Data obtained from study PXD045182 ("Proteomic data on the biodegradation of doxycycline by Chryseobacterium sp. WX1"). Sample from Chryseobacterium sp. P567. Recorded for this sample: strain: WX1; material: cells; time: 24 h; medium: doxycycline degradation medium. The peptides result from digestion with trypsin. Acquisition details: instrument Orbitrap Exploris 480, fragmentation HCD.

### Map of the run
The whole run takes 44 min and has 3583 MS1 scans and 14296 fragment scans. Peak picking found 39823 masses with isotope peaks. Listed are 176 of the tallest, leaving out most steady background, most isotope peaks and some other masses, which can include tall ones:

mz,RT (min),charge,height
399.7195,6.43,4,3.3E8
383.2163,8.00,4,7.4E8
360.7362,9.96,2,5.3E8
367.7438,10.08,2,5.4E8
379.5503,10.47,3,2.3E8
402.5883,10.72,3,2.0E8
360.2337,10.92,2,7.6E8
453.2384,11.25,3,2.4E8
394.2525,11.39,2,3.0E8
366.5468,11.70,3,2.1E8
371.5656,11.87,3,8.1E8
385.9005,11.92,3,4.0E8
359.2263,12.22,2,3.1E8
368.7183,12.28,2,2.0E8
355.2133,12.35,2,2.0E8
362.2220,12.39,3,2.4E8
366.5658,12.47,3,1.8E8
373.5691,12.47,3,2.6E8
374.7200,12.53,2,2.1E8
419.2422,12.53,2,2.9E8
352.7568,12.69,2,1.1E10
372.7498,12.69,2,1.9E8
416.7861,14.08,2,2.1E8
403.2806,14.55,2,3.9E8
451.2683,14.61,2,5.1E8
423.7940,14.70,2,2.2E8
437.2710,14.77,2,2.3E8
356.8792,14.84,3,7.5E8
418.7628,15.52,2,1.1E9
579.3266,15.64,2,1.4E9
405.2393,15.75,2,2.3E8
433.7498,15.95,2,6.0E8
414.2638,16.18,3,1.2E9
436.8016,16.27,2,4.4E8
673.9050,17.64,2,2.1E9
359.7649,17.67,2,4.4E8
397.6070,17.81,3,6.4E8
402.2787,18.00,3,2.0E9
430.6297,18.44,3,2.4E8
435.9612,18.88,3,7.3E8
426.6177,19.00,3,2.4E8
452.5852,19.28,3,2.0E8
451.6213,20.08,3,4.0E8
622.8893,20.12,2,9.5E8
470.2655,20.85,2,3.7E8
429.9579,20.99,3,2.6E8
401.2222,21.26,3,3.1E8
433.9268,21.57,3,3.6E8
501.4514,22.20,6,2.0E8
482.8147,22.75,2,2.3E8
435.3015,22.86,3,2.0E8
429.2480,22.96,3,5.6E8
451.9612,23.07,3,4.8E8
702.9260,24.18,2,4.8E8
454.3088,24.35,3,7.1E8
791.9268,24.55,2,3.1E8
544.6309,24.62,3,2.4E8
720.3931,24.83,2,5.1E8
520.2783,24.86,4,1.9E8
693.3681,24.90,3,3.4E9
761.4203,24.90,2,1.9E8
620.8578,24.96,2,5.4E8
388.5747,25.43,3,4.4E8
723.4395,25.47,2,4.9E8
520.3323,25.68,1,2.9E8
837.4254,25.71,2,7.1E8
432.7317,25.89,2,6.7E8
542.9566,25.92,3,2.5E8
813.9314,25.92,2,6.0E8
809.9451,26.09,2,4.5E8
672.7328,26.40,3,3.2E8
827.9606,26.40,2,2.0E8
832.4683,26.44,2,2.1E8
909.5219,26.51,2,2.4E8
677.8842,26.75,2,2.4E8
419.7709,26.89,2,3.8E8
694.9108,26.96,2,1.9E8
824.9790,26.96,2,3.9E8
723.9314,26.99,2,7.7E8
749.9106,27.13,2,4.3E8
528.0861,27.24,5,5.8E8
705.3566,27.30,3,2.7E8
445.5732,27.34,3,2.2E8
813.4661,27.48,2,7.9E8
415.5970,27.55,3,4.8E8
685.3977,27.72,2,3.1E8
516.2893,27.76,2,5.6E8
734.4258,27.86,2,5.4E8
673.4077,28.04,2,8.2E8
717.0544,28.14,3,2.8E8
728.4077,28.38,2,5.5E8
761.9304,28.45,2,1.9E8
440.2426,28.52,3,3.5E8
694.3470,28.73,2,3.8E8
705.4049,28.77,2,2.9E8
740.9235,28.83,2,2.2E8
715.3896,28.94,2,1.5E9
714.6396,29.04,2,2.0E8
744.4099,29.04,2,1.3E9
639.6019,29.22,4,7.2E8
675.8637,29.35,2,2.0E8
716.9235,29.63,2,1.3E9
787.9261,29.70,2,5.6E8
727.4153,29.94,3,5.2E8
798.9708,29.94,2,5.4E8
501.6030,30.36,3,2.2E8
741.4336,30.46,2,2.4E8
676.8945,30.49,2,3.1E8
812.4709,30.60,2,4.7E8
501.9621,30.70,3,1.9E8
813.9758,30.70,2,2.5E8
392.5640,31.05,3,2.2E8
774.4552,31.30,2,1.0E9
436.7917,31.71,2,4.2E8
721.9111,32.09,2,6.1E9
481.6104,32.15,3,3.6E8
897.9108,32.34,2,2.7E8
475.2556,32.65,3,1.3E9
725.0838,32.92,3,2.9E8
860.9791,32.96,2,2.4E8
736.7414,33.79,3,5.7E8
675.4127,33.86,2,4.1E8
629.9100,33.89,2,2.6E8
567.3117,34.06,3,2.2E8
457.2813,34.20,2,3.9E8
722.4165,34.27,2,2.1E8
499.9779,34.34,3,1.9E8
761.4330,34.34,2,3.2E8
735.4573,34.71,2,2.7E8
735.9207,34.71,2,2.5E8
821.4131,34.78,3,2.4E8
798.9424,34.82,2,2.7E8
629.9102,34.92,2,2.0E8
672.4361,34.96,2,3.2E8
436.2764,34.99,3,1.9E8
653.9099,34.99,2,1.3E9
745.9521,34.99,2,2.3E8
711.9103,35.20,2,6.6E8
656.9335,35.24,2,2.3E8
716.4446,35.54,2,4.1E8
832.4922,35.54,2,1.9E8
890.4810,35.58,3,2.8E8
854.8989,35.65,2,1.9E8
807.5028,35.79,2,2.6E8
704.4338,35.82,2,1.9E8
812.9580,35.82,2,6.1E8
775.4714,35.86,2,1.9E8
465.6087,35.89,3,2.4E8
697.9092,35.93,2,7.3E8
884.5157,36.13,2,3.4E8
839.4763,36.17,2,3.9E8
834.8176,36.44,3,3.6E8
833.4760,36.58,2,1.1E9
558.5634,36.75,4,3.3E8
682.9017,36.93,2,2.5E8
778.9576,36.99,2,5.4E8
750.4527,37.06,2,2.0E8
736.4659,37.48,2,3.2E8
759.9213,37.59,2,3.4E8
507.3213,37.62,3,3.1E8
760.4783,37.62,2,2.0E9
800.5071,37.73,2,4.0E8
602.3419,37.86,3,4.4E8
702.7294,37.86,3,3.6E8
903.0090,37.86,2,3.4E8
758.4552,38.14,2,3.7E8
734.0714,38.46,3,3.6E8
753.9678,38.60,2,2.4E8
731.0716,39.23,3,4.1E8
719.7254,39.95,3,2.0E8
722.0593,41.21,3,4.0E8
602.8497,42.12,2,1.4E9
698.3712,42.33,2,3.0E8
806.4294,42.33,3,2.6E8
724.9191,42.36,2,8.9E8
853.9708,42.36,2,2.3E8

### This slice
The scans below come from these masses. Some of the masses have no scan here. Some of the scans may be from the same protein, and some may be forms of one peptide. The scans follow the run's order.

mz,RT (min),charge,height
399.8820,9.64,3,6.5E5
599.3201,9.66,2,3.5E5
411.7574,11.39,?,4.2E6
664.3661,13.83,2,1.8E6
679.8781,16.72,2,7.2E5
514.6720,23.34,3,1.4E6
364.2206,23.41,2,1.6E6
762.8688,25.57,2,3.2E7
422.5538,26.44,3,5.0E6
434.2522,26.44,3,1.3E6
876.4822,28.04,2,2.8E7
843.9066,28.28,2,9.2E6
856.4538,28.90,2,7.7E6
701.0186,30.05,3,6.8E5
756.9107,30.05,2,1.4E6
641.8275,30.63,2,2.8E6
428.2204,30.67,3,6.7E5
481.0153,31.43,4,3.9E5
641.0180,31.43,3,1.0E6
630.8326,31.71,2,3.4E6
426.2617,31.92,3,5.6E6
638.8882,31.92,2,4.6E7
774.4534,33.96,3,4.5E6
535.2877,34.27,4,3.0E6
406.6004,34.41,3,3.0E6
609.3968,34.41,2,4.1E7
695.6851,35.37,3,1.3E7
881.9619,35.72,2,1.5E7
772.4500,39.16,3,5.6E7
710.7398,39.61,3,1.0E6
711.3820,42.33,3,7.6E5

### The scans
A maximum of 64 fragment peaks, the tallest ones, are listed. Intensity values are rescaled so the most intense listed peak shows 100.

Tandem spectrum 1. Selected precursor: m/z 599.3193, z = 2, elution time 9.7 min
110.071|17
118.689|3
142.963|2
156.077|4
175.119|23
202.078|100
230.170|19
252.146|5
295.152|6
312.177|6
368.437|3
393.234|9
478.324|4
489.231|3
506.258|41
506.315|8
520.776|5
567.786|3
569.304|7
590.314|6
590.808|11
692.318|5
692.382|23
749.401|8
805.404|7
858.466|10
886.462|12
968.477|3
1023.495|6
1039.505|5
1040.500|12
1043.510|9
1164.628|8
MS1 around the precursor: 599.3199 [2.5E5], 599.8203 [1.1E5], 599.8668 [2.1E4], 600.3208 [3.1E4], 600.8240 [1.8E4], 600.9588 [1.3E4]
Peak assignments: 175.119 [y1], 312.177 [y2], 506.258 [y4], 692.318 [y6], 805.404 [y7], 393.234 [b1], 506.315 [b2], 692.382 [b4], 749.401 [b5], 886.462 [b6], 295.152 [y2-NH3], 489.231 [y4-NH3], 478.324 [a2], 858.466 [a6], 590.314 [parent-H2O^2], 590.808 [parent-NH3^2], 110.071 [immonium H], 230.170 [tag ion]
First choice: [+229.1629]-YIADGHHR (firm)

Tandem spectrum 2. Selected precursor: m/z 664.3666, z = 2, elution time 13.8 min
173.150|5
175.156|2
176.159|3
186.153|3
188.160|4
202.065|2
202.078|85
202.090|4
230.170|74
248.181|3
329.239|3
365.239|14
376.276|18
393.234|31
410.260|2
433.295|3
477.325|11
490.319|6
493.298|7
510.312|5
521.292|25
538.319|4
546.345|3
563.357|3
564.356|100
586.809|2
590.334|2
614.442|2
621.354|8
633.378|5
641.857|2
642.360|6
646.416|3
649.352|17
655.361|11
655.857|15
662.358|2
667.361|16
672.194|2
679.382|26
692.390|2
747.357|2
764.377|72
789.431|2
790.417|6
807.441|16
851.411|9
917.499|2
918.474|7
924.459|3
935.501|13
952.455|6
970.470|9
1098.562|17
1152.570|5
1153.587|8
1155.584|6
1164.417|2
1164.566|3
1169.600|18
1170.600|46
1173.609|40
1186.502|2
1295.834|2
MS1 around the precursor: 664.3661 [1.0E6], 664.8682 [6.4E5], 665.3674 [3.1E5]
Peak assignments: 376.276 [y1], 477.325 [y2], 564.356 [y3], 679.382 [y4], 807.441 [y5], 935.501 [y6], 393.234 [b1], 521.292 [b2], 649.352 [b3], 764.377 [b4], 851.411 [b5], 952.455 [b6], 546.345 [y3-H2O], 662.358 [y4-NH3], 789.431 [y5-H2O], 790.417 [y5-NH3], 918.474 [y6-NH3], 747.357 [b4-NH3], 365.239 [a1], 493.298 [a2], 621.354 [a3], 924.459 [a6], 655.361 [parent-H2O^2], 655.857 [parent-NH3^2], 230.170 [tag ion]
First choice: [+229.1629]-YQQN[+0.9840]STK[+229.1629] (firm)

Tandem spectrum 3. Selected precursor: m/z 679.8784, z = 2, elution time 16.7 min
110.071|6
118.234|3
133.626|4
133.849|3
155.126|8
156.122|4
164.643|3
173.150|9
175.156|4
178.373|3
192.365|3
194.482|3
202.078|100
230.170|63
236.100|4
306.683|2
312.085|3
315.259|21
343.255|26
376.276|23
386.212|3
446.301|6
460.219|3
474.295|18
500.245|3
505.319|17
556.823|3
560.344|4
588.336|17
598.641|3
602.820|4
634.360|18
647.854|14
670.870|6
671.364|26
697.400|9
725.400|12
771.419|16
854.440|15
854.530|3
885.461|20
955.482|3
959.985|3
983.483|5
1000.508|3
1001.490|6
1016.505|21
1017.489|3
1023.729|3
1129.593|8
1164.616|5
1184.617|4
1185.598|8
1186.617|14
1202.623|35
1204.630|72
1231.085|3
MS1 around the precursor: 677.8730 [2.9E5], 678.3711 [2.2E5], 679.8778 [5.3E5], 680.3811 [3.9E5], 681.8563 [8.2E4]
Peak assignments: 376.276 [y1], 505.319 [y2], 634.360 [y3], 771.419 [y4], 386.212 [y4^2], 885.461 [y5], 1016.505 [y6], 343.255 [b1], 474.295 [b2], 588.336 [b3], 725.400 [b4], 854.440 [b5], 983.483 [b6], 500.245 [y6-NH3^2], 315.259 [a1], 446.301 [a2], 560.344 [a3], 697.400 [a4], 955.482 [a6], 670.870 [parent-H2O^2], 671.364 [parent-NH3^2], 110.071 [immonium H], 230.170 [tag ion]
First choice: [+229.1629]-LMNHEEK[+229.1629] (firm)

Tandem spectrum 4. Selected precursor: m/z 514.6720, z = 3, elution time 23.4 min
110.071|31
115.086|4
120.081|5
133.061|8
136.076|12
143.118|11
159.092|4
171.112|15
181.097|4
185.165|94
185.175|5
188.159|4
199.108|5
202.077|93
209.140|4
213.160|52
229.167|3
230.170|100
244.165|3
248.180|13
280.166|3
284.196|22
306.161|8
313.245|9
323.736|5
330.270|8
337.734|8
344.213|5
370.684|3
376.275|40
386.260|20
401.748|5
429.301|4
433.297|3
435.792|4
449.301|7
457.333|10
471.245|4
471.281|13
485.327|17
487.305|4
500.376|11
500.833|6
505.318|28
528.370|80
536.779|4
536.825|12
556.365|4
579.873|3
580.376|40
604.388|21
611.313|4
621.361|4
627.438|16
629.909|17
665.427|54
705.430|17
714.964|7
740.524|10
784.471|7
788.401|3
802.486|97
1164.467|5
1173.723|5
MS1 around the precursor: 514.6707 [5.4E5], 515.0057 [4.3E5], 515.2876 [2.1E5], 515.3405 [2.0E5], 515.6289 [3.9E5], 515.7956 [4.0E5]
Peak assignments: 376.275 [y1], 505.318 [y2], 604.388 [y3], 705.430 [y4], 802.486 [y5], 401.748 [y5^2], 580.376 [y6^2], 629.909 [y7^2], 665.427 [y8^2], 714.964 [y9^2], 213.160 [b2], 284.196 [b3], 740.524 [b5], 487.305 [y2-H2O], 344.213 [y4-H2O^2], 784.471 [y5-H2O], 185.165 [a2], 143.118 [internal VA-CO], 171.112 [internal VA], 181.097 [internal PT-H2O], 199.108 [internal PT], 457.333 [internal VK[+229.1629]], 528.370 [internal AVK[+229.1629]], 556.365 [internal K[+229.1629]PT], 627.438 [internal VAVK[+229.1629]], 230.170 [tag ion]
First choice: IVAVK[+229.1629]PTVEK[+229.1629] (firm)

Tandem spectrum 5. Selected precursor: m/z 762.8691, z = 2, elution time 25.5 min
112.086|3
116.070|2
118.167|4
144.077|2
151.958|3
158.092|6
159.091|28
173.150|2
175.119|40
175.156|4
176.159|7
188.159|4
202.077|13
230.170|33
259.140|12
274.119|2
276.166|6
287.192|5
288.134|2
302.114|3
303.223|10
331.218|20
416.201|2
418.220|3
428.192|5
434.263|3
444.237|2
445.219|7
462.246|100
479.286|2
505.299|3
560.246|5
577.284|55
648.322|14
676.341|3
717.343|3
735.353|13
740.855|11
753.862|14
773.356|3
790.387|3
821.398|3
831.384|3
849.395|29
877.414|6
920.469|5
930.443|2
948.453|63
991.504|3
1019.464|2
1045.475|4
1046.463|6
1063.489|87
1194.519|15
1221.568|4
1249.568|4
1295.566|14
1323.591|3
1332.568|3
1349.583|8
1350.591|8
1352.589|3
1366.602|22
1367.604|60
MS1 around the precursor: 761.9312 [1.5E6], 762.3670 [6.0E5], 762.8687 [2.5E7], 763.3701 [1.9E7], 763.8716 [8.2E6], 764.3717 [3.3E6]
Peak assignments: 175.119 [y1], 276.166 [y2], 462.246 [y3], 676.341 [y5], 790.387 [y6], 877.414 [y7], 1194.519 [y10], 331.218 [b1], 577.284 [b3], 648.322 [b4], 735.353 [b5], 849.395 [b6], 1063.489 [b8], 1249.568 [b9], 158.092 [y1-NH3], 259.140 [y2-NH3], 444.237 [y3-H2O], 445.219 [y3-NH3], 560.246 [y4-NH3], 773.356 [y6-NH3], 717.343 [b5-H2O], 831.384 [b6-H2O], 1045.475 [b8-H2O], 1046.463 [b8-NH3], 303.223 [a1], 434.263 [a2], 821.398 [a6], 1221.568 [a9], 753.862 [parent-H2O^2], 274.119 [internal DW-CO], 288.134 [internal WT], 302.114 [internal DW], 112.086 [immonium R-NH3], 159.091 [immonium W], 230.170 [tag ion]
First choice: [+229.1629]-TMDASNVDWTR (firm)

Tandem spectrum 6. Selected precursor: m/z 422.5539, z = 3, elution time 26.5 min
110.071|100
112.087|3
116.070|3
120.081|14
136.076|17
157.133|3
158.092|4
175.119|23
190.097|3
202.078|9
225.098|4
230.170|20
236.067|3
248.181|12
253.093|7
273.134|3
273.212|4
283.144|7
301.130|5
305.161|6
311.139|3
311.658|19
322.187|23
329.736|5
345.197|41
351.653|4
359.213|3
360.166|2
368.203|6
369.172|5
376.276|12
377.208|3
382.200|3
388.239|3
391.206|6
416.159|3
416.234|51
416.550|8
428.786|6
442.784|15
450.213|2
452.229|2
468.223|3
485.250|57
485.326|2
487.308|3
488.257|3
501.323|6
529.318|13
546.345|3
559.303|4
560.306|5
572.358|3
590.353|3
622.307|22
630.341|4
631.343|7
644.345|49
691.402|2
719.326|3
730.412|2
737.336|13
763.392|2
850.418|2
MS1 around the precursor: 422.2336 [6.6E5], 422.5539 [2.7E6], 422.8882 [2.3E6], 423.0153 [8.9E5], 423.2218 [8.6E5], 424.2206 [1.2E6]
Peak assignments: 175.119 [y1], 322.187 [y2], 485.250 [y3], 622.307 [y4], 311.658 [y4^2], 737.336 [y5], 369.172 [y5^2], 850.418 [y6], 345.197 [b1], 416.234 [b2], 529.318 [b3], 644.345 [b4], 391.206 [b5^2], 158.092 [y1-NH3], 305.161 [y2-NH3], 468.223 [y3-NH3], 719.326 [y5-H2O], 360.166 [y5-H2O^2], 452.229 [y7-H2O^2], 763.392 [b5-H2O], 382.200 [b5-H2O^2], 388.239 [a2], 501.323 [a3], 416.550 [parent-H2O^3], 225.098 [internal DH-CO], 253.093 [internal DH], 273.134 [internal HY-CO], 283.144 [internal YF-CO], 301.130 [internal HY], 311.139 [internal YF], 416.159 [internal DHY], 110.071 [immonium H], 112.087 [immonium R-NH3], 120.081 [immonium F], 136.076 [immonium Y], 230.170 [tag ion]
First choice: [+229.1629]-N[+0.9840]AIDHYFR (firm)

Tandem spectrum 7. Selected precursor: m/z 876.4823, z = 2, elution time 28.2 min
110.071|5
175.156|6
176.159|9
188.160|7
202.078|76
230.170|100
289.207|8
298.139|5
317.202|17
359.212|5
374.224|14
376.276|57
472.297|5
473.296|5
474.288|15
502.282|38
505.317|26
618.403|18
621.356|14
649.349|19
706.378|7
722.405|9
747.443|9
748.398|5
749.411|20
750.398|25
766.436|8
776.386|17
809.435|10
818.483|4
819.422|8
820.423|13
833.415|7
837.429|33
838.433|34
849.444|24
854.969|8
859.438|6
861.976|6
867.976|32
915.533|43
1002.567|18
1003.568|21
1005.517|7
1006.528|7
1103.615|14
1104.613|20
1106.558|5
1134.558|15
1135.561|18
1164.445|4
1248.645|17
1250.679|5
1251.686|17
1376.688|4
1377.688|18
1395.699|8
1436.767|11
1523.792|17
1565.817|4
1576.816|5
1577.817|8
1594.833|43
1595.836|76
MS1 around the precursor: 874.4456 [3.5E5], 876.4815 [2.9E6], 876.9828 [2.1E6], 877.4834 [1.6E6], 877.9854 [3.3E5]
Peak assignments: 376.276 [y1], 505.317 [y2], 618.403 [y3], 747.443 [y4], 818.483 [y5], 915.533 [y6], 1002.567 [y7], 1103.615 [y8], 1250.679 [y9], 317.202 [b1], 374.224 [b2], 502.282 [b3], 649.349 [b4], 750.398 [b5], 837.429 [b6], 1005.517 [b8], 1134.558 [b9], 1376.688 [b11], 819.422 [b6-H2O], 289.207 [a1], 474.288 [a3], 621.356 [a4], 722.405 [a5], 809.435 [a6], 867.976 [parent-NH3^2], 298.139 [internal PAE], 230.170 [tag ion], 838.433 [b6 13C], 1003.568 [y7 13C], 1006.528 [b8 13C], 1135.561 [b9 13C]
First choice: [+229.1629]-SGQFTSPAEIEK[+229.1629] (firm)

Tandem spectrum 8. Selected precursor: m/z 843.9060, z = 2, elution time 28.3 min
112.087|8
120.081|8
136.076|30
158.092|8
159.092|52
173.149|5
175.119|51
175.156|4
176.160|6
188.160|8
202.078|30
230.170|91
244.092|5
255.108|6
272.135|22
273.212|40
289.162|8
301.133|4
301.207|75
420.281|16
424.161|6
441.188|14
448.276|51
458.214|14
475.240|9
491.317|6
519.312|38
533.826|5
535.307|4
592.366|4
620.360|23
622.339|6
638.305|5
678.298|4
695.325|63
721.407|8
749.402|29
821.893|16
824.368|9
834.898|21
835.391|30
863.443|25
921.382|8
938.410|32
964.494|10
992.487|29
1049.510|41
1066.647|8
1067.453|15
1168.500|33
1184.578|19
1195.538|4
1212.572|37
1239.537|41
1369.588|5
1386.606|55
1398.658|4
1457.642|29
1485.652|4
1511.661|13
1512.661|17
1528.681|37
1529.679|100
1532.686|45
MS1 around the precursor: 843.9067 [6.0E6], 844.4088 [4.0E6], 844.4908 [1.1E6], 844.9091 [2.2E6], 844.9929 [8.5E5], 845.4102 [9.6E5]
Peak assignments: 175.119 [y1], 289.162 [y2], 475.240 [y3], 638.305 [y4], 695.325 [y5], 824.368 [y6], 938.410 [y7], 1067.453 [y8], 1168.500 [y9], 1239.537 [y10], 1386.606 [y11], 301.207 [b1], 448.276 [b2], 519.312 [b3], 620.360 [b4], 749.402 [b5], 863.443 [b6], 992.487 [b7], 1049.510 [b8], 1212.572 [b9], 1398.658 [b10], 158.092 [y1-NH3], 272.135 [y2-NH3], 458.214 [y3-NH3], 678.298 [y5-NH3], 921.382 [y7-NH3], 1369.588 [y11-NH3], 1195.538 [b9-NH3], 273.212 [a1], 420.281 [a2], 491.317 [a3], 592.366 [a4], 721.407 [a5], 964.494 [a7], 1184.578 [a9], 834.898 [parent-H2O^2], 835.391 [parent-NH3^2], 244.092 [internal EN], 112.087 [immonium R-NH3], 120.081 [immonium F], 136.076 [immonium Y], 159.092 [immonium W], 230.170 [tag ion]
First choice: [+229.1629]-AFATENEGYWNR (firm)

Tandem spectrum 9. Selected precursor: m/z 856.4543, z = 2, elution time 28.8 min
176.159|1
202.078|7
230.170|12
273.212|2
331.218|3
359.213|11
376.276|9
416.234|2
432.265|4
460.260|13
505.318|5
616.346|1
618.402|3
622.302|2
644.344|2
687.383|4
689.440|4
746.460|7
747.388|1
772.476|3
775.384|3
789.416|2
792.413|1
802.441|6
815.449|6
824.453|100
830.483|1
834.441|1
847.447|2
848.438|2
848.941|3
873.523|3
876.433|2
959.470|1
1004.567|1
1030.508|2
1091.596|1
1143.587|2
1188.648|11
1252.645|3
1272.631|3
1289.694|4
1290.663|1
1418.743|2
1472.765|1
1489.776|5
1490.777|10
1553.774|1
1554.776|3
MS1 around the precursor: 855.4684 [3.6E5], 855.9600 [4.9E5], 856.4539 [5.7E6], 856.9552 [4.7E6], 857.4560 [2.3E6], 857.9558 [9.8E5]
Peak assignments: 376.276 [y1], 505.318 [y2], 618.402 [y3], 689.440 [y4], 1252.645 [y9], 359.213 [b1], 460.260 [b2], 644.344 [b4], 775.384 [b5], 876.433 [b6], 772.476 [y5-CH4SO], 873.523 [y6-CH4SO], 1004.567 [y7-CH4SO], 1091.596 [y8-CH4SO], 1188.648 [y9-CH4SO], 1289.694 [y10-CH4SO], 959.470 [b7-CH4SO], 1030.508 [b8-CH4SO], 1143.587 [b9-CH4SO], 1272.631 [b10-CH4SO], 331.218 [a1], 432.265 [a2], 616.346 [a4], 747.388 [a5], 848.438 [a6], 824.453 [parent-CH4SO^2], 847.447 [parent-H2O^2], 230.170 [tag ion]
First choice: [+229.1629]-ETPSMTM[+15.9949]ALEK[+229.1629] (firm)

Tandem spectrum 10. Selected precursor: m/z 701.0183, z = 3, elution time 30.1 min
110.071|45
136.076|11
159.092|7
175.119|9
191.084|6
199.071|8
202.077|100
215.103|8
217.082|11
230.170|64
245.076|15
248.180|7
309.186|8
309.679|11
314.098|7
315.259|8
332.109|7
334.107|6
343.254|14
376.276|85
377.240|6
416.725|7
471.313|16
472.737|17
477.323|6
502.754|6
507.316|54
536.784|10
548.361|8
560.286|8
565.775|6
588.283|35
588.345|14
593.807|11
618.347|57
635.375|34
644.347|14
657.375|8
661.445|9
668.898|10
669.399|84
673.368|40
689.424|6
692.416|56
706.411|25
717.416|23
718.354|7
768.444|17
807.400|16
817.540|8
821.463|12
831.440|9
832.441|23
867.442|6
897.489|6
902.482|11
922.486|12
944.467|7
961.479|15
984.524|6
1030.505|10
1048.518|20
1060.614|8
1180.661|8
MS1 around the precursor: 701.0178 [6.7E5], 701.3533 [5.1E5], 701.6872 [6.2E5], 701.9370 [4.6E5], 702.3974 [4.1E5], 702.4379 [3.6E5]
Peak assignments: 376.276 [y1], 507.316 [y2], 635.375 [y3], 706.411 [y4], 922.486 [y6], 343.254 [b1], 471.313 [b3], 618.347 [b4], 717.416 [b5], 832.441 [b6], 961.479 [b7], 1048.518 [b8], 309.679 [y3-NH3^2], 768.444 [b6-CH4SO], 897.489 [b7-CH4SO], 984.524 [b8-CH4SO], 1030.505 [b8-H2O], 315.259 [a1], 689.424 [a5], 314.098 [internal DES-H2O], 332.109 [internal DES], 334.107 [internal SMD], 230.170 [tag ion]
First choice: [+229.1629]-IAGM[+15.9949]VDESMDTAQMK[+229.1629] (firm)

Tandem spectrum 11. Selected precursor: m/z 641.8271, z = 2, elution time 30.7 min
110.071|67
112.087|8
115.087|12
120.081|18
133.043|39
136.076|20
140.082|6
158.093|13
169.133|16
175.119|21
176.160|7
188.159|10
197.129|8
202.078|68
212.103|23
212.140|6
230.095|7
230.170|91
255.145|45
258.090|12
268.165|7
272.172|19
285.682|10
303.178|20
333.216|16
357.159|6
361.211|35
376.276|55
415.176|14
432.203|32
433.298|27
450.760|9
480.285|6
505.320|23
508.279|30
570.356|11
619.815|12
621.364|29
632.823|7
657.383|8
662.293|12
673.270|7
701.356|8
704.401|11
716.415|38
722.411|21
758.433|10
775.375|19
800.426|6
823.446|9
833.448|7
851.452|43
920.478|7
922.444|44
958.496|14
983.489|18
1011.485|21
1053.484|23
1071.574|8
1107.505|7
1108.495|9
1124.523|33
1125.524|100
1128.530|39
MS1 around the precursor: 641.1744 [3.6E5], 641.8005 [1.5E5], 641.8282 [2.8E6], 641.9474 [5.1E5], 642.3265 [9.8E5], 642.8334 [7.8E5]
Peak assignments: 175.119 [y1], 272.172 [y2], 432.203 [y3], 662.293 [y5], 775.375 [y6], 922.444 [y7], 361.211 [b1], 508.279 [b2], 621.364 [b3], 722.411 [b4], 851.452 [b5], 1011.485 [b6], 158.093 [y1-NH3], 255.145 [y2-NH3], 415.176 [y3-NH3], 704.401 [b4-H2O], 833.448 [b5-H2O], 333.216 [a1], 480.285 [a2], 983.489 [a6], 632.823 [parent-H2O^2], 112.087 [immonium R-NH3], 120.081 [immonium F], 133.043 [immonium C(cam)], 230.170 [tag ion]
First choice: [+229.1629]-MFLTEC[+57.0215]PR (firm)

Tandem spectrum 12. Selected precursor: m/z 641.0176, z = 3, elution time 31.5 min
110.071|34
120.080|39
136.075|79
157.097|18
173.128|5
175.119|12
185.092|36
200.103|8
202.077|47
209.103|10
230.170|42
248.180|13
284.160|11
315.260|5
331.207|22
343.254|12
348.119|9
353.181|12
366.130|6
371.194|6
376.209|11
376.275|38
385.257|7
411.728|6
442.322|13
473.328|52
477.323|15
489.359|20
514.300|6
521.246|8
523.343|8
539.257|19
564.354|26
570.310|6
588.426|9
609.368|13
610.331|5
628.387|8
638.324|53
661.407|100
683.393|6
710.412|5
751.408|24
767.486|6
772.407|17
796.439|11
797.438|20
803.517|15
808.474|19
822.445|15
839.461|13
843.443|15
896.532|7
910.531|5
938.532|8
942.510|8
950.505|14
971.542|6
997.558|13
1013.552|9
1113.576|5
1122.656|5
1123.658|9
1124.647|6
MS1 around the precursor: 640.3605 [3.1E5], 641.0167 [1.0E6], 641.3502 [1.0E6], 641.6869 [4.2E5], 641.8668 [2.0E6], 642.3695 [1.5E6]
Peak assignments: 376.275 [y1], 477.323 [y2], 564.354 [y3], 661.407 [y4], 331.207 [y4^2], 808.474 [y5], 971.542 [y6], 209.103 [b2], 539.257 [b6], 638.324 [b7], 751.408 [b8], 376.209 [b8^2], 822.445 [b9], 411.728 [b9^2], 950.505 [b10], 1113.576 [b11], 521.246 [b6-H2O], 610.331 [a7], 157.097 [internal PS-CO], 185.092 [internal PS], 200.103 [internal AQ], 110.071 [immonium H], 120.080 [immonium F], 136.075 [immonium Y], 230.170 [tag ion]
First choice: AHASTAVIAQYFPSTK[+229.1629] (firm)

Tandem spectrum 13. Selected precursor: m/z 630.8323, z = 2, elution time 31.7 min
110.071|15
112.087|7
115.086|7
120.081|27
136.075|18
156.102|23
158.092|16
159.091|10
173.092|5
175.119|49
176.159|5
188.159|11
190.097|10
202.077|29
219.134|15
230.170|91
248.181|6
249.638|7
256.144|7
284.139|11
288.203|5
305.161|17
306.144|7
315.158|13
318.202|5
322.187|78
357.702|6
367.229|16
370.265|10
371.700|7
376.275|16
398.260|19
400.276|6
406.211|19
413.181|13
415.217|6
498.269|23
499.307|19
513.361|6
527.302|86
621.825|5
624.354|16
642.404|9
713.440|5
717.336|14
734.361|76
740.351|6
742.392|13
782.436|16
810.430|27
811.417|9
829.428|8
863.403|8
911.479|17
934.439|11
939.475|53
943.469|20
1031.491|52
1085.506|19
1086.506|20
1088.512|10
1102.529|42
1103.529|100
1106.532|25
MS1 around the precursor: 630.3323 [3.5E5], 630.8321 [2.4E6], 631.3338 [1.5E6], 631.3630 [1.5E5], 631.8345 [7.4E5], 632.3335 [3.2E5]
Peak assignments: 175.119 [y1], 322.187 [y2], 734.361 [y5], 863.403 [y6], 934.439 [y7], 398.260 [b2], 527.302 [b3], 624.354 [b4], 810.430 [b5], 939.475 [b6], 158.092 [y1-NH3], 305.161 [y2-NH3], 717.336 [y5-NH3], 370.265 [a2], 499.307 [a3], 782.436 [a5], 911.479 [a6], 621.825 [parent-H2O^2], 256.144 [internal PW-CO], 284.139 [internal PW], 413.181 [internal EPW], 112.087 [immonium R-NH3], 120.081 [immonium F], 159.091 [immonium W], 230.170 [tag ion]
First choice: [+229.1629]-PAEPWEFR (firm)

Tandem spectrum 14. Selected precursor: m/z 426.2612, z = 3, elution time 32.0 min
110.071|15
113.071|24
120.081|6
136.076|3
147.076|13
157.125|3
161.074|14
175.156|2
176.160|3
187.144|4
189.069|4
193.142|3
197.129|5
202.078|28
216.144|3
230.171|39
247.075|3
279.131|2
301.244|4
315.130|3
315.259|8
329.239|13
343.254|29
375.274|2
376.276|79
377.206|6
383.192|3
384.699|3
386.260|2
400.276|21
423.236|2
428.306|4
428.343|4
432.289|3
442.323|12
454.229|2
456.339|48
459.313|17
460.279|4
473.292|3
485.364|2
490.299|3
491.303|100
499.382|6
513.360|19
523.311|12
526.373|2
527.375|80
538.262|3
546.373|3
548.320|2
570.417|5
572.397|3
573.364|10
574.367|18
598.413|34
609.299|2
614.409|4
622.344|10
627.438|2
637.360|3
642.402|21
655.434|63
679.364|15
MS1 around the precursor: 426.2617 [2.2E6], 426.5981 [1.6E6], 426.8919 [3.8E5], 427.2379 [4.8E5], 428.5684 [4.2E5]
Peak assignments: 376.276 [y1], 491.303 [y2], 622.344 [y3], 679.364 [y4], 343.254 [b1], 456.339 [b2], 527.375 [b3], 598.413 [b4], 655.434 [b5], 473.292 [y2-H2O], 315.259 [a1], 428.343 [a2], 499.382 [a3], 570.417 [a4], 627.438 [a5], 161.074 [internal GM-CO], 189.069 [internal GM], 247.075 [internal MD], 230.171 [tag ion]
First choice: [+229.1629]-LLAAGMDK[+229.1629] (firm)

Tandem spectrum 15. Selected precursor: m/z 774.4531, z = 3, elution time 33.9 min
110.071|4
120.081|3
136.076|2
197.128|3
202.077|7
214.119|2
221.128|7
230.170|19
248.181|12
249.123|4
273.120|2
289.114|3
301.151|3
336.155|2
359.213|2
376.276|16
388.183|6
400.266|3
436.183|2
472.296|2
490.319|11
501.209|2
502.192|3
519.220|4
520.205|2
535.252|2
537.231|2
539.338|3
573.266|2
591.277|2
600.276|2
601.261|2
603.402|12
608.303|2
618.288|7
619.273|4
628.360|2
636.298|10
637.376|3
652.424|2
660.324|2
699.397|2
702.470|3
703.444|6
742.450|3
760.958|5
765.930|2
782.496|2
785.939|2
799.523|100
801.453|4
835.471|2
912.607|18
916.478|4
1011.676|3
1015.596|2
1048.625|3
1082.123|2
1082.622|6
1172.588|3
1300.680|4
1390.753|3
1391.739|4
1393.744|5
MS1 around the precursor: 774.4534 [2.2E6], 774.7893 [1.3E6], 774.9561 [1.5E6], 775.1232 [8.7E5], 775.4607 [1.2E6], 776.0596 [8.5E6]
Peak assignments: 376.276 [y1], 539.338 [y2], 652.424 [y3], 1048.625 [y7], 703.444 [y8^2], 760.958 [y9^2], 359.213 [b1], 472.296 [b2], 801.453 [b5], 916.478 [b6], 637.376 [b7^2], 785.939 [b10^2], 835.471 [b11^2], 136.076 [immonium Y], 230.170 [tag ion]
First choice: [+229.1629]-EILTN[+0.9840]DK[+229.1629]PAEVIYK[+229.1629] (good)

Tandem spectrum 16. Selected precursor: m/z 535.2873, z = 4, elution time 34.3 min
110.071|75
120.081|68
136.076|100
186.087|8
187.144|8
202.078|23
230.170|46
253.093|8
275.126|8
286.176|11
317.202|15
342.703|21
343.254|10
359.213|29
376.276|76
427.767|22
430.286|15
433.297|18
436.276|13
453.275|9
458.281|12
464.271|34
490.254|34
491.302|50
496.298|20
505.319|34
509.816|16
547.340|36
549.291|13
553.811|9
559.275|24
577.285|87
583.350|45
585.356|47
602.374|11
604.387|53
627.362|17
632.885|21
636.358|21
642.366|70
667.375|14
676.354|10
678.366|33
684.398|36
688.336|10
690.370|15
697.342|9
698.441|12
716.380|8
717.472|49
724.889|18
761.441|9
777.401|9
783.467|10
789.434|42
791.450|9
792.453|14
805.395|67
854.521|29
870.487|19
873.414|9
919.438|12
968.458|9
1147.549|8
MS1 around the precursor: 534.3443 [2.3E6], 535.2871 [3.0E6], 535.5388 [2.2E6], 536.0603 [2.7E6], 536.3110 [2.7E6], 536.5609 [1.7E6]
Peak assignments: 376.276 [y1], 491.302 [y2], 604.387 [y3], 717.472 [y4], 427.767 [y5^2], 496.298 [y6^2], 553.811 [y7^2], 667.375 [y9^2], 724.889 [y10^2], 359.213 [b1], 490.254 [b2], 577.285 [b3], 690.370 [b4], 805.395 [b5], 919.438 [b6], 1147.549 [b8], 716.380 [y10-NH3^2], 559.275 [b3-H2O], 873.414 [b13-NH3^2], 549.291 [a3], 777.401 [a5], 253.093 [internal DH], 275.126 [internal HH], 110.071 [immonium H], 230.170 [tag ion]
First choice: [+229.1629]-EMSLDNLDHHLLDK[+229.1629] (firm)

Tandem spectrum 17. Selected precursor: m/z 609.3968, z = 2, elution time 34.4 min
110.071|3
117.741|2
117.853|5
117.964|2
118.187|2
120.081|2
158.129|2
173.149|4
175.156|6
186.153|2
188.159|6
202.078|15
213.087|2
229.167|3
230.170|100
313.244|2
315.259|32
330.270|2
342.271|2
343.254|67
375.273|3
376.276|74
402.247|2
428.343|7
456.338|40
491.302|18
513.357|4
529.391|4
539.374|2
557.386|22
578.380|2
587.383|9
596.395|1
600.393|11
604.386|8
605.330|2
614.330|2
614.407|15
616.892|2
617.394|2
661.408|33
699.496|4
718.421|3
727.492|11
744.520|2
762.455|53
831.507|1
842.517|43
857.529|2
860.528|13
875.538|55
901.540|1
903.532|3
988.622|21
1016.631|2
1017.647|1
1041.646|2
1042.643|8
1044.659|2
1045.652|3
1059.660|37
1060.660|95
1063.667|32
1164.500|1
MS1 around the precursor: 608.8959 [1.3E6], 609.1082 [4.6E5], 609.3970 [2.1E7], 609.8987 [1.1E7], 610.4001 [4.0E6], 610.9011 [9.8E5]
Peak assignments: 376.276 [y1], 491.302 [y2], 604.386 [y3], 661.408 [y4], 762.455 [y5], 875.538 [y6], 343.254 [b1], 456.338 [b2], 557.386 [b3], 614.407 [b4], 727.492 [b5], 842.517 [b6], 857.529 [y6-H2O], 539.374 [b3-H2O], 596.395 [b4-H2O], 315.259 [a1], 428.343 [a2], 529.391 [a3], 699.496 [a5], 600.393 [parent-H2O^2], 230.170 [tag ion]
First choice: [+229.1629]-LLTGLDK[+229.1629] (good)

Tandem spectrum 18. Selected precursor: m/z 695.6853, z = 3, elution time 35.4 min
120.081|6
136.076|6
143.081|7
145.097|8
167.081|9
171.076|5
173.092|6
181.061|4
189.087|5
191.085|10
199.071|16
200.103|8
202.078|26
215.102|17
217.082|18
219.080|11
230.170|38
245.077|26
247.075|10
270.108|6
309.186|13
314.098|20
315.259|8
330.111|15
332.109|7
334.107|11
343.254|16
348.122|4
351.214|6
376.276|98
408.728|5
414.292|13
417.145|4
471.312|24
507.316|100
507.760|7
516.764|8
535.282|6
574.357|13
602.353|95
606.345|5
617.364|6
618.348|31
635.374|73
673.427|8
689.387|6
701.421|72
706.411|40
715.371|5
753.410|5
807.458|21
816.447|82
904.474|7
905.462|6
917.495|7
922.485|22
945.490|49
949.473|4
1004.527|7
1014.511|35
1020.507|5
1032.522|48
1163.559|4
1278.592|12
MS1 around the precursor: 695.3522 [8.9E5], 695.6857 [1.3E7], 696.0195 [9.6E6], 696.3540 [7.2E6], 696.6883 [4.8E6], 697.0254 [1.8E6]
Compared with scan 10, this peptide measures about 16.00 Da lighter. The peaks in common include that scan's b1, b3, y1, y2, y3, y4 and y6. Shifted by that mass: that scan's b4 to 602.353, b5 to 701.421, b6 to 816.447, b7 to 945.490, b8 to 1032.522.
Peak assignments: 376.276 [y1], 507.316 [y2], 635.374 [y3], 706.411 [y4], 807.458 [y5], 922.485 [y6], 343.254 [b1], 414.292 [b2], 471.312 [b3], 602.353 [b4], 701.421 [b5], 816.447 [b6], 945.490 [b7], 1032.522 [b8], 1163.559 [b9], 1278.592 [b10], 617.364 [y3-H2O], 618.348 [y3-NH3], 689.387 [y4-NH3], 904.474 [y6-H2O], 905.462 [y6-NH3], 1014.511 [b8-H2O], 315.259 [a1], 574.357 [a4], 673.427 [a5], 917.495 [a7], 1004.527 [a8], 145.097 [internal TA-CO], 173.092 [internal TA], 189.087 [internal ES-CO], 191.085 [internal SM-CO], 199.071 [internal ES-H2O], 200.103 [internal AQ], 215.102 [internal VD], 217.082 [internal ES], 219.080 [internal SM], 245.077 [internal DE], 247.075 [internal MD], 314.098 [internal DES-H2O], 330.111 [internal ESM-H2O], 332.109 [internal DES], 334.107 [internal SMD], 348.122 [internal ESM], 230.170 [tag ion]
First choice: [+229.1629]-IAGMVDESMDTAQMK[+229.1629] (firm)

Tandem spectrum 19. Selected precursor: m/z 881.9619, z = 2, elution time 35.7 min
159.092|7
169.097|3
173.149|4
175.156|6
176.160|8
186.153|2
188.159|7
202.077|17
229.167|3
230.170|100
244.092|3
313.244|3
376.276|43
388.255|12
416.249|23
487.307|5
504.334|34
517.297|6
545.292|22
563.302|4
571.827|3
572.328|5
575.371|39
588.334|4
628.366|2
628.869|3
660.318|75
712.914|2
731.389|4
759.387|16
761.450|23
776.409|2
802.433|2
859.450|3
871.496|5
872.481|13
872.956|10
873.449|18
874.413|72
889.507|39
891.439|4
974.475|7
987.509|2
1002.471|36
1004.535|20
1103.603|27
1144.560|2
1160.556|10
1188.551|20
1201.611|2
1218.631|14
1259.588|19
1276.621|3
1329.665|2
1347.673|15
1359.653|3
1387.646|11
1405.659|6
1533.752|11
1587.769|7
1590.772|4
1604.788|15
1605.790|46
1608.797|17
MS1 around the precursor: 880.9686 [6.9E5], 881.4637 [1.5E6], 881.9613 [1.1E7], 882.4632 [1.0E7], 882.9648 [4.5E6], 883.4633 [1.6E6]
Peak assignments: 376.276 [y1], 504.334 [y2], 575.371 [y3], 761.450 [y4], 889.507 [y5], 1004.535 [y6], 1103.603 [y7], 1218.631 [y8], 1347.673 [y9], 416.249 [b1], 545.292 [b2], 660.318 [b3], 759.387 [b4], 874.413 [b5], 1002.471 [b6], 1188.551 [b7], 1259.588 [b8], 1387.646 [b9], 487.307 [y2-NH3], 872.481 [y5-NH3], 987.509 [y6-NH3], 1201.611 [y8-NH3], 1329.665 [y9-H2O], 388.255 [a1], 517.297 [a2], 731.389 [a4], 974.475 [a6], 1160.556 [a7], 1359.653 [a9], 872.956 [parent-H2O^2], 873.449 [parent-NH3^2], 244.092 [internal DQ], 159.092 [immonium W], 230.170 [tag ion]
First choice: [+229.1629]-WEDVDQWAQK[+229.1629] (firm)

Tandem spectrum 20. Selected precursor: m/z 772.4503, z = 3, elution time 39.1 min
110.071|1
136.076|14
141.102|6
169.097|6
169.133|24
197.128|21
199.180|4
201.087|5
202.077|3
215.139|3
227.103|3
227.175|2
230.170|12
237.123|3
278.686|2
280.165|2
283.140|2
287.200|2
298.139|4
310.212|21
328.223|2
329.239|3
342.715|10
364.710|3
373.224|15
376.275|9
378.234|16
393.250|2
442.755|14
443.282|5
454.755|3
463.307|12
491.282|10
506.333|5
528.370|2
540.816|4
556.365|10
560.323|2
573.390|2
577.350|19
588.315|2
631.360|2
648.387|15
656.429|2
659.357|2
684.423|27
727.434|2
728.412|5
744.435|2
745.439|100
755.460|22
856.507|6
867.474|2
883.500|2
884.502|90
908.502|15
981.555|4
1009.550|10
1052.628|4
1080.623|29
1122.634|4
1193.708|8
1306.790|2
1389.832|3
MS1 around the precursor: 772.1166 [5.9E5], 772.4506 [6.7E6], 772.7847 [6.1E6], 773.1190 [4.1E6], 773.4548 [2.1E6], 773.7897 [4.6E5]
Peak assignments: 376.275 [y1], 463.307 [y2], 577.350 [y3], 648.387 [y4], 745.439 [y5], 373.224 [y5^2], 908.502 [y6], 454.755 [y6^2], 1009.550 [y7], 1122.634 [y8], 329.239 [b1], 443.282 [b2], 556.365 [b3], 684.423 [b4], 755.460 [b5], 884.502 [b6], 981.555 [b7], 1080.623 [b8], 1193.708 [b9], 1306.790 [b10], 560.323 [y3-NH3], 631.360 [y4-NH3], 727.434 [y5-H2O], 728.412 [y5-NH3], 364.710 [y5-NH3^2], 867.474 [b6-NH3], 1389.832 [b11-H2O], 528.370 [a3], 656.429 [a4], 856.507 [a6], 1052.628 [a8], 141.102 [internal PA-CO], 169.097 [internal PA], 169.133 [internal PV-CO], 197.128 [internal PV], 199.180 [internal LL-CO], 201.087 [internal AE], 215.139 [internal LT], 227.103 [internal EP], 227.175 [internal LL], 283.140 [internal PAN], 298.139 [internal AEP], 310.212 [internal PVL], 328.223 [internal LLT], 136.076 [immonium Y], 230.170 [tag ion]
First choice: [+229.1629]-VNLQAEPVLLTYPANSK[+229.1629] (firm)

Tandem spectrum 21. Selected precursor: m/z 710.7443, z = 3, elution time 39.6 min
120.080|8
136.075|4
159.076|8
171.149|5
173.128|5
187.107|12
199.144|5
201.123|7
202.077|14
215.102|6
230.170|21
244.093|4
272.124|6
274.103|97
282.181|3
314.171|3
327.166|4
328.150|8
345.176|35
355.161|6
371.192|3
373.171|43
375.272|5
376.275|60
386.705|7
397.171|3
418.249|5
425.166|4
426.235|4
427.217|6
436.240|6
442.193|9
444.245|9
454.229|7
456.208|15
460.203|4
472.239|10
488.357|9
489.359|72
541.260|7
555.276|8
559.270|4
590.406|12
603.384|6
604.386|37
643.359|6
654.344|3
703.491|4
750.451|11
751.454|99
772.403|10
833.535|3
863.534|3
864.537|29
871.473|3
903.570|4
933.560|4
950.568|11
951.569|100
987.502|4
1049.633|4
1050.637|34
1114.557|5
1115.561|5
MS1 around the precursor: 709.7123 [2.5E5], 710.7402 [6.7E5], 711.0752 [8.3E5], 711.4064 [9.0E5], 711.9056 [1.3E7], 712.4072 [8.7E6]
Peak assignments: 376.275 [y1], 489.359 [y2], 590.406 [y3], 703.491 [y4], 903.570 [y6], 418.249 [b2], 643.359 [b4], 772.403 [b5], 871.473 [b6], 1114.557 [b8], 230.170 [tag ion], 1115.561 [b8 13C]
First choice: [+229.1629]-STPQEVDQIAEITLK[+229.1629] (good)

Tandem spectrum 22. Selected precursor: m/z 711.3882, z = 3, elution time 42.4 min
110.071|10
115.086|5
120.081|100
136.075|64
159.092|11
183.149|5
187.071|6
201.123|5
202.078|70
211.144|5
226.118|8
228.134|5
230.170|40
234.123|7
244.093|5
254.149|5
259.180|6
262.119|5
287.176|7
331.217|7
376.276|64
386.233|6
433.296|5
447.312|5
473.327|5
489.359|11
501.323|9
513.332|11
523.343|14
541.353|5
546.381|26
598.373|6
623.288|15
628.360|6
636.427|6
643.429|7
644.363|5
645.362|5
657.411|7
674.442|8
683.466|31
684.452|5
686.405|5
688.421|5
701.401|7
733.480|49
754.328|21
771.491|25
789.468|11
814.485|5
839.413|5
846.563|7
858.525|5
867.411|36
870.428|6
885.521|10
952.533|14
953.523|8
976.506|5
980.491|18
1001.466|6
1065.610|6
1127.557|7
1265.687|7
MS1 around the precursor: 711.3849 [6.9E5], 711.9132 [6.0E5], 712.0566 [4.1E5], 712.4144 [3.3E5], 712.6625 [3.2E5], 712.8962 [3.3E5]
Peak assignments: 376.276 [y1], 489.359 [y2], 546.381 [y3], 674.442 [y4], 771.491 [y5], 858.525 [y6], 623.288 [b3], 754.328 [b4], 867.411 [b5], 980.491 [b6], 1127.557 [b7], 657.411 [y4-NH3], 839.413 [a5], 226.118 [internal PQ], 120.081 [immonium F], 136.075 [immonium Y], 230.170 [tag ion]
First choice: [+229.1629]-DYDMLIFFSPQGIK[+229.1629] (firm)

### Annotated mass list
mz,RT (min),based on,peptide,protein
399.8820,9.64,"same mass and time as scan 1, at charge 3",[+229.1629]-YIADGHHR,DUF1015 domain-containing protein (A0A411DT80)
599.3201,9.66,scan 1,[+229.1629]-YIADGHHR,DUF1015 domain-containing protein (A0A411DT80)
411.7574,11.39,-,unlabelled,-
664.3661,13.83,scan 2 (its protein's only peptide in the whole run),[+229.1629]-YQQN[+0.9840]STK[+229.1629],ggt (rests on one peptide)
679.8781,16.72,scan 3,[+229.1629]-LMNHEEK[+229.1629],DUF1015 domain-containing protein (A0A411DT80)
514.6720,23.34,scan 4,IVAVK[+229.1629]PTVEK[+229.1629],pgk
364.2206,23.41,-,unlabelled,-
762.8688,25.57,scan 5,[+229.1629]-TMDASNVDWTR,Uroporphyrinogen-III synthase (A0A411DUC1)
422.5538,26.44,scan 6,[+229.1629]-N[+0.9840]AIDHYFR,Uroporphyrinogen-III synthase (A0A411DUC1)
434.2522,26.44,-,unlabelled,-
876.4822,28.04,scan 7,[+229.1629]-SGQFTSPAEIEK[+229.1629],SDR family NAD(P)-dependent oxidoreductase (A0A411DKQ0)
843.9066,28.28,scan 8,[+229.1629]-AFATENEGYWNR,DUF4836 family protein (A0A411DRQ7)
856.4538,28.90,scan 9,[+229.1629]-ETPSMTM[+15.9949]ALEK[+229.1629],Uroporphyrinogen-III synthase (A0A411DUC1)
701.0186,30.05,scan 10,[+229.1629]-IAGM[+15.9949]VDESMDTAQMK[+229.1629],rseP
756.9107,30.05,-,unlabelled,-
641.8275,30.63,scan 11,[+229.1629]-MFLTEC[+57.0215]PR,Hydroxymethylglutaryl-CoA lyase (A0A1Z3W6E8)
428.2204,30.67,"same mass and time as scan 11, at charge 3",[+229.1629]-MFLTEC[+57.0215]PR,Hydroxymethylglutaryl-CoA lyase (A0A1Z3W6E8)
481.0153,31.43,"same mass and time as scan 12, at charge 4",AHASTAVIAQYFPSTK[+229.1629],pgk
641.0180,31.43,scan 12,AHASTAVIAQYFPSTK[+229.1629],pgk
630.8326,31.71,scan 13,[+229.1629]-PAEPWEFR,rseP
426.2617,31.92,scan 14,[+229.1629]-LLAAGMDK[+229.1629],SDR family NAD(P)-dependent oxidoreductase (A0A411DKQ0)
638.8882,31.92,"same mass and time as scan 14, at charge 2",[+229.1629]-LLAAGMDK[+229.1629],SDR family NAD(P)-dependent oxidoreductase (A0A411DKQ0)
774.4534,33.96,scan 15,[+229.1629]-EILTN[+0.9840]DK[+229.1629]PAEVIYK[+229.1629],a variant or close relative of SDR family NAD(P)-dependent oxidoreductase (A0A411DKQ0)
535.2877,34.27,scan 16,[+229.1629]-EMSLDNLDHHLLDK[+229.1629],DUF1015 domain-containing protein (A0A411DT80)
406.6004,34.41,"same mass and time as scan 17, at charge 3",[+229.1629]-LLTGLDK[+229.1629],DUF4836 family protein (A0A411DRQ7)
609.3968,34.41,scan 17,[+229.1629]-LLTGLDK[+229.1629],DUF4836 family protein (A0A411DRQ7)
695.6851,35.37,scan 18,[+229.1629]-IAGMVDESMDTAQMK[+229.1629],rseP
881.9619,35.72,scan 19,[+229.1629]-WEDVDQWAQK[+229.1629],a variant or close relative of Hydroxymethylglutaryl-CoA lyase (A0A1Z3W6E8)
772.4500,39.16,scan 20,[+229.1629]-VNLQAEPVLLTYPANSK[+229.1629],DUF1015 domain-containing protein (A0A411DT80)
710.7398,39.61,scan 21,[+229.1629]-STPQEVDQIAEITLK[+229.1629],SDR family NAD(P)-dependent oxidoreductase (A0A411DKQ0)
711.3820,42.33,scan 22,[+229.1629]-DYDMLIFFSPQGIK[+229.1629],Uroporphyrinogen-III synthase (A0A411DUC1)

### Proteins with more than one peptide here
- Scans 1, 3, 16 and 20: 4 peptides of DUF1015 domain-containing protein (EU348_21265, A0A411DT80, Chryseobacterium indologenes). These scans cover residues 136-152, 156-162, 202-209 and 313-326 of its 414 residues.
- Scans 4 and 12: 2 peptides of Phosphoglycerate kinase (pgk, A0A411DS32, Chryseobacterium indologenes). These scans cover residues 36-45 and 151-166 of its 396 residues.
- Scans 5, 6, 9 and 22: 4 peptides of Uroporphyrinogen-III synthase (EU348_17745, A0A411DUC1, Chryseobacterium indologenes). These scans cover residues 65-72, 146-156, 174-187 and 229-239 of its 246 residues.
- Scans 7, 14, 15 and 21: 4 peptides of SDR family NAD(P)-dependent oxidoreductase (EU348_06880, A0A411DKQ0, Chryseobacterium indologenes) or of its close relatives.
- Scans 8 and 17: 2 peptides of DUF4836 family protein (EU348_18380, A0A411DRQ7, Chryseobacterium indologenes). These scans cover residues 500-511 and 595-601 of its 672 residues.
- Scans 10, 13 and 18: 2 peptides of Zinc metalloprotease (rseP, A0A411DPE6, Chryseobacterium indologenes). These scans cover residues 117-131 and 133-140 of its 496 residues.
- Scans 11 and 19: 2 peptides of Hydroxymethylglutaryl-CoA lyase (EG352_15390, A0A1Z3W6E8, Chryseobacterium indologenes) or of its close relatives.